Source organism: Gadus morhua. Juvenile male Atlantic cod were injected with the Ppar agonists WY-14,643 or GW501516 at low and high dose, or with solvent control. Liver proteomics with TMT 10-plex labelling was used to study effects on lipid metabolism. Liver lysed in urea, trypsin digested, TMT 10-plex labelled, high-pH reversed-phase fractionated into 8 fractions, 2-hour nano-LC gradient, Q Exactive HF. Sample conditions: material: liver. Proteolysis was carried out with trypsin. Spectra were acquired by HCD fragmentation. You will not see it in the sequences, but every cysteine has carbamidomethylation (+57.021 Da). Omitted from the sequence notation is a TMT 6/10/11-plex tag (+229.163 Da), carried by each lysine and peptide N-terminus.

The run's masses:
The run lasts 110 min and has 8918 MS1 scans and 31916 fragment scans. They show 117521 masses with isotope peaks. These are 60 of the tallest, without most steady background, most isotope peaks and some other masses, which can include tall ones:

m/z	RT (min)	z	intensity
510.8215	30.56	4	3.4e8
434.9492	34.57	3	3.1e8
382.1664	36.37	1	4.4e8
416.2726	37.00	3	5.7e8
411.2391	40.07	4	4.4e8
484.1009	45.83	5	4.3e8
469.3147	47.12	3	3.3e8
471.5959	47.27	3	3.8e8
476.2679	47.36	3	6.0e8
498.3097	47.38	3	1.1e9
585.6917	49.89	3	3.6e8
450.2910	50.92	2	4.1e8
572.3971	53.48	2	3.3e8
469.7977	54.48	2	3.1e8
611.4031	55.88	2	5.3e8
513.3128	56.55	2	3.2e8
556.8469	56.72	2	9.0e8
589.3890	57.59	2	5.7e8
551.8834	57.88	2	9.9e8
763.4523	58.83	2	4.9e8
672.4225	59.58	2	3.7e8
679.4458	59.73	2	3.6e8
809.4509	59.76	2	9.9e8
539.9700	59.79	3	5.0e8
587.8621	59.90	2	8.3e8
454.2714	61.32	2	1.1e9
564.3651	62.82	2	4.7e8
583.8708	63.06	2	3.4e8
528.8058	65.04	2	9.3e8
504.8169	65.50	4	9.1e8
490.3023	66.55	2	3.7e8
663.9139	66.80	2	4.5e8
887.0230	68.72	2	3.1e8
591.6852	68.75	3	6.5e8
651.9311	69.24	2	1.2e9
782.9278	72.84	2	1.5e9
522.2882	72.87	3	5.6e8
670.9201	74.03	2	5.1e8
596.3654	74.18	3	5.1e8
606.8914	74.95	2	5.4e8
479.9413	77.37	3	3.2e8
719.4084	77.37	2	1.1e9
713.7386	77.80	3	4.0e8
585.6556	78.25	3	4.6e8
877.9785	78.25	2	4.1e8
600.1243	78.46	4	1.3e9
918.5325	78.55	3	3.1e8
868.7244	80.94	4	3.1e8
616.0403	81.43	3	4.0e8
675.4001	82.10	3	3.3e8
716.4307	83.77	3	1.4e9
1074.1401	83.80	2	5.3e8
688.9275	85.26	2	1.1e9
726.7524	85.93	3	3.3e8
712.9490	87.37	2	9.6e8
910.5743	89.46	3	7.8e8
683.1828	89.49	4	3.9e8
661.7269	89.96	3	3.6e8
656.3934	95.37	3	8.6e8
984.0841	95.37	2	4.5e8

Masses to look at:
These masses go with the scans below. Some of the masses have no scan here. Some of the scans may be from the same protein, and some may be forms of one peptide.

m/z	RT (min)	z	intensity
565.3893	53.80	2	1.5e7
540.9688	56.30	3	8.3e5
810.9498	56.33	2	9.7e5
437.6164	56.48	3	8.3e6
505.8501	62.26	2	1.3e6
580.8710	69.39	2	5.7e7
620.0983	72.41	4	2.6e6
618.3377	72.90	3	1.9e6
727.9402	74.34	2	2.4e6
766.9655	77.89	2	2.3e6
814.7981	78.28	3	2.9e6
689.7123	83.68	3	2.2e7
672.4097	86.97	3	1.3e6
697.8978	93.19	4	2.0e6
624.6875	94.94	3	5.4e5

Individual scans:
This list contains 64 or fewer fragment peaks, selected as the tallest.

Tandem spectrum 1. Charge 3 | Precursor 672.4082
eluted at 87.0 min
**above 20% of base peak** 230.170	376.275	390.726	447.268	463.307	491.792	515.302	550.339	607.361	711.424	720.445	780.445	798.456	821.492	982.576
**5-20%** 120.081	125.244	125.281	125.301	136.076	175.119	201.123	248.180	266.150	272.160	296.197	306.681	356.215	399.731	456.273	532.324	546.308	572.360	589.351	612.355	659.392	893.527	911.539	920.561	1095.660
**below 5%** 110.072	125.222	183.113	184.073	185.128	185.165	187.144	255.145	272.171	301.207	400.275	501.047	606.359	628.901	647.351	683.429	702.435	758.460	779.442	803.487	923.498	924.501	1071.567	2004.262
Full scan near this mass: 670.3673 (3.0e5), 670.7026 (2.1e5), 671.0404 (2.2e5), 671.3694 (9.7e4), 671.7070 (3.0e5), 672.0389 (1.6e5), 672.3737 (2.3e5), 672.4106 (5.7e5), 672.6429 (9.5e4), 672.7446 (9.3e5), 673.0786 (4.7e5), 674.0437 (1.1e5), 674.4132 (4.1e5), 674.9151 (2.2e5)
Best hit: AVDPVSLALVTLGSSK
Probability: 0.99
Other candidates: none close
Peak labels: 183.113 [internal-SL-18], 185.128 [internal-LA], 201.123 [internal-SL], 230.170 [whole tag], 272.160 [internal-SLA], 301.207 [b1], 376.275 [y1], 400.275 [b2], 463.307 [y2], 515.302 [b3], 532.324 [y3-18], 550.339 [y3], 589.351 [y4-18], 607.361 [y4], 612.355 [b4], 683.429 [a5], 702.435 [y12(2+)], 711.424 [b5], 720.445 [y5], 780.445 [b6-18], 798.456 [b6], 803.487 [y6-18], 821.492 [y6], 893.527 [b7-18], 911.539 [b7], 920.561 [y7], 982.576 [b8], 1095.660 [b9]
Apparently also in the isolation window: ASSALVGQFYLDLFPR, charge 3, m/z 671.71; its peaks: 175.119 [y1], 272.171 [y2], 546.308 [b4], 647.351 [y5], 659.392 [b5], 758.460 [b6], 923.498 [y7]

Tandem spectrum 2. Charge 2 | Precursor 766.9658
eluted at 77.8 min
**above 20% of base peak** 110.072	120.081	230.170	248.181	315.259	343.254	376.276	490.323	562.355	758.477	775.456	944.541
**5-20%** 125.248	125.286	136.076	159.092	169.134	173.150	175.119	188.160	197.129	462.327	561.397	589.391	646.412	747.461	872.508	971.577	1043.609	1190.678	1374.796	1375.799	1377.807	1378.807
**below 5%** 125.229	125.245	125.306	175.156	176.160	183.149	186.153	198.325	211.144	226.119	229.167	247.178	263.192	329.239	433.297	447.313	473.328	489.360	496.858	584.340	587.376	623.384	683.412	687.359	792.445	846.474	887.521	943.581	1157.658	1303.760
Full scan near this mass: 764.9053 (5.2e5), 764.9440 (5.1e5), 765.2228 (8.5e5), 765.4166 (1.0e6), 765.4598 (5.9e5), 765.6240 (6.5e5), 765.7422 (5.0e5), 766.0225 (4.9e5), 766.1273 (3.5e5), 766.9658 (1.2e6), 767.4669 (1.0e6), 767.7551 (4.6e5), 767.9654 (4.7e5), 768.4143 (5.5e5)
Best hit: LFVGEPVWK
Probability: 0.99
Other candidates: none close
Peak labels: 120.081 [Imm-F], 159.092 [Imm-W], 169.134 [internal-PV-28], 197.129 [internal-PV], 230.170 [whole tag], 315.259 [a1], 343.254 [b1], 376.276 [y1], 462.327 [a2], 490.323 [b2], 561.397 [a3], 562.355 [y2], 589.391 [b3], 646.412 [b4], 747.461 [a5], 758.477 [y4], 775.456 [b5], 872.508 [b6], 887.521 [y5], 943.581 [a7], 944.541 [y6], 971.577 [b7], 1043.609 [y7], 1157.658 [b8], 1190.678 [y8]

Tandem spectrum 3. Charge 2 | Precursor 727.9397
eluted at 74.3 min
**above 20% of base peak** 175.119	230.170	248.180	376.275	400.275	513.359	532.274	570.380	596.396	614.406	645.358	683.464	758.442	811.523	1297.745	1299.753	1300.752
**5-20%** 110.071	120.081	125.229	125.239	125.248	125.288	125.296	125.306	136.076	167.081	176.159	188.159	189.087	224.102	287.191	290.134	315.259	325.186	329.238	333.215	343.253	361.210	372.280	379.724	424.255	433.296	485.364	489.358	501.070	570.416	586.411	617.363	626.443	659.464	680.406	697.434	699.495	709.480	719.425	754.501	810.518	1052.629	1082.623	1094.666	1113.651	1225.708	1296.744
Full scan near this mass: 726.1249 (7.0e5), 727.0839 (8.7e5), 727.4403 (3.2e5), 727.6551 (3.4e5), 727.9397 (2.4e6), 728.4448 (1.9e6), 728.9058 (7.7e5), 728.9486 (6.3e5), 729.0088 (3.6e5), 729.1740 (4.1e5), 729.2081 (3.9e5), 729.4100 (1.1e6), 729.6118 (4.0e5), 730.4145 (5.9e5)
Best hit: MGNILPLNVVR
Probability: 0.99
Other candidates: none close
Peak labels: 175.119 [y1], 230.170 [whole tag], 333.215 [a1], 361.210 [b1], 532.274 [b3], 617.363 [a4], 645.358 [b4], 680.406 [y6-17], 697.434 [y6], 719.425 [precursor-17(2+)], 758.442 [b5], 810.518 [y7], 1082.623 [b8], 1094.666 [y10]

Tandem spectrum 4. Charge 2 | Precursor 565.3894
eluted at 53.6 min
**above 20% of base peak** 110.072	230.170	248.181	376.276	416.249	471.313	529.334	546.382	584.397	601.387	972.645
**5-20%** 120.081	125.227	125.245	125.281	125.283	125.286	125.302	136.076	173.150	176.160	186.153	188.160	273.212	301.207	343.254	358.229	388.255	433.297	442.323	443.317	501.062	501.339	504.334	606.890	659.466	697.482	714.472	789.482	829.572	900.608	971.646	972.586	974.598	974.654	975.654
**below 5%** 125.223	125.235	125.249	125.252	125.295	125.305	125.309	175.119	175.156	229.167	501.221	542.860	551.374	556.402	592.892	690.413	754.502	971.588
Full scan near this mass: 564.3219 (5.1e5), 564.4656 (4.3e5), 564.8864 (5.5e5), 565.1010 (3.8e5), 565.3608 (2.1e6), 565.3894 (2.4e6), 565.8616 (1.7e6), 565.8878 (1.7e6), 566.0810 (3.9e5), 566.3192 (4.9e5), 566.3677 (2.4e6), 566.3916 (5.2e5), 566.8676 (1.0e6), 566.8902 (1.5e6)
Best hit: AGLIIGK
Probability: 0.99
Other candidates: none close
Peak labels: 230.170 [whole tag], 273.212 [a1], 301.207 [b1], 358.229 [b2], 376.276 [y1], 433.297 [y2], 443.317 [a3], 471.313 [b3], 546.382 [y3], 556.402 [a4], 584.397 [b4], 659.466 [y4], 697.482 [b5], 754.502 [b6], 829.572 [y6]

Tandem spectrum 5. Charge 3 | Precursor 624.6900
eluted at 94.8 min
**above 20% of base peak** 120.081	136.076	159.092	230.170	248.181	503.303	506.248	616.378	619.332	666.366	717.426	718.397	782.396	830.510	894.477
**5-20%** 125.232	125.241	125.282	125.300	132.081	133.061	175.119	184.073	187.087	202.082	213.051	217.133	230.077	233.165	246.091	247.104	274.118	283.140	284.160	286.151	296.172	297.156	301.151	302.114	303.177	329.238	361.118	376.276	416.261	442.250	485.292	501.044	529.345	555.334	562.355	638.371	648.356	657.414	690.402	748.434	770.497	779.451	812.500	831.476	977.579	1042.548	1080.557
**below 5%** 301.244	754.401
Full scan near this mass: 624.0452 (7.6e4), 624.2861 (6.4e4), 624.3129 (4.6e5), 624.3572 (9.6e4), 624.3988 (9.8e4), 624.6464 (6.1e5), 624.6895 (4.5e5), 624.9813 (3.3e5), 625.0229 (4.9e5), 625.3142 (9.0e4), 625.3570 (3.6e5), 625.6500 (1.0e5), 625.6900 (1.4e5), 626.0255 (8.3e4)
Best hit: M[Oxidation]ELYLFLTSLLQR
Probability: 0.99
Other candidates: none close
Peak labels: 120.081 [Imm-F], 136.076 [Imm-Y], 175.119 [y1], 230.170 [whole tag], 286.151 [y2-17], 303.177 [y2], 416.261 [y3], 442.250 [b2-64], 506.248 [b2], 529.345 [y4], 555.334 [b3-64], 616.378 [y5], 619.332 [b3], 717.426 [y6], 718.397 [b4-64], 748.434 [y12(2+)], 754.401 [a4], 782.396 [b4], 812.500 [y7-18], 830.510 [y7], 831.476 [b5-64], 977.579 [y8], 1042.548 [b6]

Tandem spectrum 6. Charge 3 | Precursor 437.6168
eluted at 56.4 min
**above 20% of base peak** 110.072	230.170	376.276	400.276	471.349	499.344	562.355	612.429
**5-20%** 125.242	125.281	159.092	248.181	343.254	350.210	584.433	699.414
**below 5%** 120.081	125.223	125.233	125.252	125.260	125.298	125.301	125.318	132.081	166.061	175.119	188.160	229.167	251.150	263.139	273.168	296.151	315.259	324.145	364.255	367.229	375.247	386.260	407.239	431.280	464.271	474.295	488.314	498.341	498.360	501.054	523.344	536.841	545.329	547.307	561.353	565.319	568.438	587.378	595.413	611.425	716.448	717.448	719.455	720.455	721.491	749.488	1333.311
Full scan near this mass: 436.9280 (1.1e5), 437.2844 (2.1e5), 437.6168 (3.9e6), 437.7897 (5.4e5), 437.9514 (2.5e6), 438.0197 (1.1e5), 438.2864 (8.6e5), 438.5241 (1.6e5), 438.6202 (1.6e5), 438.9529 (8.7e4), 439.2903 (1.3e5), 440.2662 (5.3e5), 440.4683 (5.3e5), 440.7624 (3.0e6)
Best hit: IGVLHWK
Probability: 0.99
Other candidates: none close
Peak labels: 110.072 [Imm-H], 159.092 [Imm-W], 230.170 [whole tag], 251.150 [internal-LH], 273.168 [y2-17(2+)], 296.151 [internal-HW-28], 315.259 [a1], 324.145 [internal-HW], 343.254 [b1], 350.210 [y3(2+)], 375.247 [b5(2+)], 376.276 [y1], 400.276 [b2], 407.239 [internal-GVLH], 471.349 [a3], 499.344 [b3], 545.329 [y2-17], 562.355 [y2], 584.433 [a4], 612.429 [b4], 699.414 [y3], 721.491 [a5], 749.488 [b5]

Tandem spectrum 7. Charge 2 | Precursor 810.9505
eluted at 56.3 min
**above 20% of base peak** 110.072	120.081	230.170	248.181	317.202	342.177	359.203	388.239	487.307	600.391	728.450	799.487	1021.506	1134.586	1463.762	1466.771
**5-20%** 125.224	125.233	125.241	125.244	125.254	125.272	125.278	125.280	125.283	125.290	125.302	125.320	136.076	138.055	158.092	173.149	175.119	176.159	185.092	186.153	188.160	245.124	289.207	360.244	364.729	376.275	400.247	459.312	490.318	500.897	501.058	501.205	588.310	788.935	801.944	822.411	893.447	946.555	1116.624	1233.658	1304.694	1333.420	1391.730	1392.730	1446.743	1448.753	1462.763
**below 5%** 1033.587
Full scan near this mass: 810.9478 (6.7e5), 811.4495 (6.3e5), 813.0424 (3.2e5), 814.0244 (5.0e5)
Best hit: SAVLQAFSTQPSR
Probability: 0.99
Other candidates: none close
Peak labels: 120.081 [Imm-F], 158.092 [y1-17], 175.119 [y1], 185.092 [internal-PS], 230.170 [whole tag], 245.124 [y2-17], 289.207 [a1], 317.202 [b1], 342.177 [y3-17], 359.203 [y3], 360.244 [a2], 388.239 [b2], 459.312 [a3], 487.307 [b3], 588.310 [y5], 600.391 [b4], 728.450 [b5], 799.487 [b6], 801.944 [precursor-18(2+)], 822.411 [y7], 893.447 [y8], 946.555 [b7], 1021.506 [y9], 1033.587 [b8], 1116.624 [b9-18], 1134.586 [y10], 1233.658 [y11], 1304.694 [y12]

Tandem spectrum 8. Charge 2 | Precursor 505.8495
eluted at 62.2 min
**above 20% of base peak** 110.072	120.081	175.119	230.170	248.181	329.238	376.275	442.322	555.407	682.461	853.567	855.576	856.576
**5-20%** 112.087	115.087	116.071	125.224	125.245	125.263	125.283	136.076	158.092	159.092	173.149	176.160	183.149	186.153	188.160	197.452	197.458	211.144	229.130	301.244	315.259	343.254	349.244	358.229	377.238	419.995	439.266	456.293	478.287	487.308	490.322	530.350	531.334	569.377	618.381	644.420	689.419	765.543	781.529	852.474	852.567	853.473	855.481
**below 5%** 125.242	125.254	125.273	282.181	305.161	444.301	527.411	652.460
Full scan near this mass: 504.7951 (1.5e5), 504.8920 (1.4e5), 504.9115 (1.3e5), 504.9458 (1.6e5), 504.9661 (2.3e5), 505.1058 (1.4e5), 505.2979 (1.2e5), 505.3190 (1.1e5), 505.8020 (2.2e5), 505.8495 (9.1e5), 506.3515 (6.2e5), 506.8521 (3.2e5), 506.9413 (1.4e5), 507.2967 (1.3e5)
Best hit: VLLPLAR
Probability: 0.99
Other candidates: none close
Peak labels: 112.087 [Imm-R-17], 158.092 [y1-17], 175.119 [y1], 229.130 [y2-17], 230.170 [whole tag], 282.181 [internal-PLA], 301.244 [a1], 329.238 [b1], 439.266 [y4-17], 442.322 [b2], 456.293 [y4], 527.411 [a3], 555.407 [b3], 569.377 [y5], 652.460 [b4], 682.461 [y6], 765.543 [b5]

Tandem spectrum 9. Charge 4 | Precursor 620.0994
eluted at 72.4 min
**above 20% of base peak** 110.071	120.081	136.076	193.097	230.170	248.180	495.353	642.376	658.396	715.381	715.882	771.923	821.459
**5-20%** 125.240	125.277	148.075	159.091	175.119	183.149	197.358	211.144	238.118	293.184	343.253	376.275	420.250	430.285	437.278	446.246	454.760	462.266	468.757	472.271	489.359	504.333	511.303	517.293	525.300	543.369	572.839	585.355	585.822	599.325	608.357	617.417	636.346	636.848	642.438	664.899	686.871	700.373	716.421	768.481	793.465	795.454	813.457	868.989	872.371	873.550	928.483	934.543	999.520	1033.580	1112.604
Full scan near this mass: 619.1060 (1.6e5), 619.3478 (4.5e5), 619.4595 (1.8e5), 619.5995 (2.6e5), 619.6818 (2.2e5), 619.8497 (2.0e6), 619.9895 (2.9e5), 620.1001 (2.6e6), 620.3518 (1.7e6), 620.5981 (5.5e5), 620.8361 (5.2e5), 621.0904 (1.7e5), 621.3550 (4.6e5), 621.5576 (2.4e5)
Best hit: LSLDYILGTTHCPKPFR via the M+1 peak
Probability: 0.99
Other candidates: none close
Peak labels: 110.071 [Imm-H], 120.081 [Imm-F], 136.076 [Imm-Y], 175.119 [y1], 230.170 [whole tag], 343.253 [b1], 430.285 [b2], 437.278 [y5(2+)], 517.293 [y6(2+)], 543.369 [b3], 585.822 [y7(2+)], 636.346 [y8(2+)], 636.848 [y8(2+) iso1], 658.396 [b4], 686.871 [y9(2+)], 715.381 [y10(2+)], 715.882 [y10(2+) iso1], 771.923 [y11(2+)], 793.465 [a5], 821.459 [b5], 873.550 [y5], 934.543 [b6], 1033.580 [y6]

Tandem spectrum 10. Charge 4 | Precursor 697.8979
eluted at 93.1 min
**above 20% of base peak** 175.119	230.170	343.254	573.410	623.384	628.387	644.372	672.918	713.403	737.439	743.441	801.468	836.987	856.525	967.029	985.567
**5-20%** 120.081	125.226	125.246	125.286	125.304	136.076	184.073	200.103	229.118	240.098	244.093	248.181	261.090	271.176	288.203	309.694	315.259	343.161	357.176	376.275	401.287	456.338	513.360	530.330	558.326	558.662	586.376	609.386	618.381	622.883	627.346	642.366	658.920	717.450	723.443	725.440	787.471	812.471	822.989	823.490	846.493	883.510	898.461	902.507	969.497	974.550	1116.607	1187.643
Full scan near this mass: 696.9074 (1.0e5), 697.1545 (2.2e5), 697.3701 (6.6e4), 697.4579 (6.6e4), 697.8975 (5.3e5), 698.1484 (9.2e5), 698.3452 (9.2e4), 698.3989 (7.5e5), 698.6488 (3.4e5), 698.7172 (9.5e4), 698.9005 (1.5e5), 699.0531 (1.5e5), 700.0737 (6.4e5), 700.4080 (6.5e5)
Best hit: IIGDPYKVEQAMELVNEILR
Probability: 0.99
Other candidates: none close
Peak labels: 136.076 [Imm-Y], 175.119 [y1], 200.103 [internal-QA], 229.118 [internal-VE], 230.170 [whole tag], 244.093 [internal-NE], 261.090 [internal-ME], 271.176 [y2-17], 288.203 [y2], 315.259 [a1], 343.161 [internal-VNE], 343.254 [b1], 357.176 [internal-VEQ], 401.287 [y3], 456.338 [b2], 513.360 [b3], 530.330 [y4], 586.376 [internal-KVE], 618.381 [internal-PYK], 623.384 [b7(2+)], 627.346 [y5-17], 628.387 [b4], 644.372 [y5], 672.918 [b8(2+)], 717.450 [internal-PYKV], 725.440 [b5], 737.439 [b9(2+)], 743.441 [y6], 801.468 [b10(2+)], 836.987 [b11(2+)], 846.493 [internal-PYKVE], 856.525 [y7], 902.507 [b12(2+)], 967.029 [b13(2+)], 974.550 [internal-PYKVEQ], 985.567 [y8], 1116.607 [y9], 1187.643 [y10]
Apparently also in the isolation window: LSPDAVAQLAFQMGFLR, charge 3, m/z 698.39; its peaks: 642.366 [b4], 713.403 [b5], 812.471 [b6], 883.510 [b7], 898.461 [y7], 969.497 [y8]

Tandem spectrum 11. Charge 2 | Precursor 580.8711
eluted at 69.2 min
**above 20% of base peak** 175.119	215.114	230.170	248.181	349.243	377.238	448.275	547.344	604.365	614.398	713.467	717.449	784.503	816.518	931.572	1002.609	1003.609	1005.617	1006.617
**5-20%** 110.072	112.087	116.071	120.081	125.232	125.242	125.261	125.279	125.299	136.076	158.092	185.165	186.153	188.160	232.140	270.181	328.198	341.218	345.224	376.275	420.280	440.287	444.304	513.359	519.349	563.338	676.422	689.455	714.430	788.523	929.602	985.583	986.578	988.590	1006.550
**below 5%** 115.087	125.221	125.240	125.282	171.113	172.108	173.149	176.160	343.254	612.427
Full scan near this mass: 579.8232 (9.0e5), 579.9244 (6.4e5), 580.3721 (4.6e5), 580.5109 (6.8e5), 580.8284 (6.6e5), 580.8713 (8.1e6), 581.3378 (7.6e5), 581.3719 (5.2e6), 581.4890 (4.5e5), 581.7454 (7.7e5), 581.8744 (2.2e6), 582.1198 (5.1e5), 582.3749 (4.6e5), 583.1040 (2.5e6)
Best hit: FAVGIVIGR
Probability: 0.99
Other candidates: none close
Peak labels: 112.087 [Imm-R-17], 120.081 [Imm-F], 158.092 [y1-17], 171.113 [internal-AV], 175.119 [y1], 215.114 [y2-17], 230.170 [whole tag], 232.140 [y2], 270.181 [internal-VGI], 328.198 [y3-17], 341.218 [internal-AVGI], 345.224 [y3], 349.243 [a1], 377.238 [b1], 420.280 [a2], 448.275 [b2], 519.349 [a3], 547.344 [b3], 604.365 [b4], 614.398 [y6], 689.455 [a5], 713.467 [y7], 717.449 [b5], 784.503 [y8], 788.523 [a6], 816.518 [b6], 929.602 [b7]

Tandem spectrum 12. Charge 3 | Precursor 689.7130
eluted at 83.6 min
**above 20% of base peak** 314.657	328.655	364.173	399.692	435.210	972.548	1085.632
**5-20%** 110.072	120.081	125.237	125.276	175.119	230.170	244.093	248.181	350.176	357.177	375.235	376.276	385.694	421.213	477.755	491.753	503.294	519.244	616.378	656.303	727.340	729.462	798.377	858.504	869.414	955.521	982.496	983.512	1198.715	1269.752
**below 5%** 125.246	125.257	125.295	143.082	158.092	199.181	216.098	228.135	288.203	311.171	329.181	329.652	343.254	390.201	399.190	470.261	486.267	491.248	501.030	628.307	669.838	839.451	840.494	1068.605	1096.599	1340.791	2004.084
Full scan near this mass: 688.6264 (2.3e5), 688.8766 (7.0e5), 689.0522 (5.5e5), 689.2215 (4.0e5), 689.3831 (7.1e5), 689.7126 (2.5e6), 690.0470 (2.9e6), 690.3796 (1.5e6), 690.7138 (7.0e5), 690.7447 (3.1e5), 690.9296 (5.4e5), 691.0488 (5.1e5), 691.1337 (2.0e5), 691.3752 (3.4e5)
Best hit: CEHAAAIINELLQSIR
Probability: 0.99
Other candidates: none close
Peak labels: 110.072 [Imm-H], 143.082 [internal-AA], 158.092 [y1-17], 175.119 [y1], 216.098 [internal-QS], 228.135 [internal-IN], 230.170 [whole tag], 244.093 [internal-NE], 288.203 [y2], 311.171 [internal-LQS-18], 328.655 [b3(2+)], 329.181 [internal-LQS], 357.177 [internal-INE], 364.173 [b4(2+)], 375.235 [y3], 390.201 [b1], 399.692 [b5(2+)], 435.210 [b6(2+)], 470.261 [internal-IINE], 486.267 [y4-17], 491.248 [a2], 491.753 [b7(2+)], 503.294 [y4], 519.244 [b2], 616.378 [y5], 628.307 [a3], 656.303 [b3], 669.838 [b10(2+)], 727.340 [b4], 729.462 [y6], 798.377 [b5], 840.494 [y7-18], 858.504 [y7], 869.414 [b6], 955.521 [y8-17], 972.548 [y8], 982.496 [b7], 1068.605 [y9-17], 1085.632 [y9], 1198.715 [y10], 1269.752 [y11], 1340.791 [y12]

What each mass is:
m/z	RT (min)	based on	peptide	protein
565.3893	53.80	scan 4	AGLIIGK	K Homology domain-containing protein (A0A8C4YYV6)
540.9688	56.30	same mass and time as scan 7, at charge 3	SAVLQAFSTQPSR	NUP210
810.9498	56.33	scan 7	SAVLQAFSTQPSR	NUP210
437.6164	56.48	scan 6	IGVLHWK	ADI1
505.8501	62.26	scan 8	VLLPLAR	NUP210
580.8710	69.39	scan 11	FAVGIVIGR	a variant or close relative of K Homology domain-containing protein (A0A8C4YYV6)
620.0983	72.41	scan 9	LSLDYILGTTHCPKPFR via the M+1 peak	Uncharacterized protein (A0A8C4Z7W6)
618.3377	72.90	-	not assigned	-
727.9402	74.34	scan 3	MGNILPLNVVR	Uncharacterized protein (A0A8C4Z7W6)
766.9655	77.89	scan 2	LFVGEPVWK	ADI1
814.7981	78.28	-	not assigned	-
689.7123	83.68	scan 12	CEHAAAIINELLQSIR	K Homology domain-containing protein (A0A8C4YYV6)
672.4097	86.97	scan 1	AVDPVSLALVTLGSSK	NUP210
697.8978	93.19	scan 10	IIGDPYKVEQAMELVNEILR	K Homology domain-containing protein (A0A8C4YYV6)
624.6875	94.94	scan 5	M[Oxidation]ELYLFLTSLLQR	Uncharacterized protein (A0A8C4Z7W6)

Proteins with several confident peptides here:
- Scans 1, 7 and 8: 3 peptides of Nucleoporin 210 (NUP210, A0A8C5A2B3). These scans cover residues 30-36, 77-89 and 647-662 of its 1877 residues.
- Scans 2 and 6: 2 peptides of Acireductone dioxygenase (ADI1, A0A8C5FEH3). These scans cover residues 35-41 and 149-157 of its 179 residues.
- Scans 3, 5 and 9: 3 peptides of Uncharacterized protein (A0A8C4Z7W6). These scans cover residues 375-385, 460-472 and 483-499 of its 505 residues.
- Scans 4, 10, 11 and 12: 4 peptides of K Homology domain-containing protein (A0A8C4YYV6) or of its close relatives.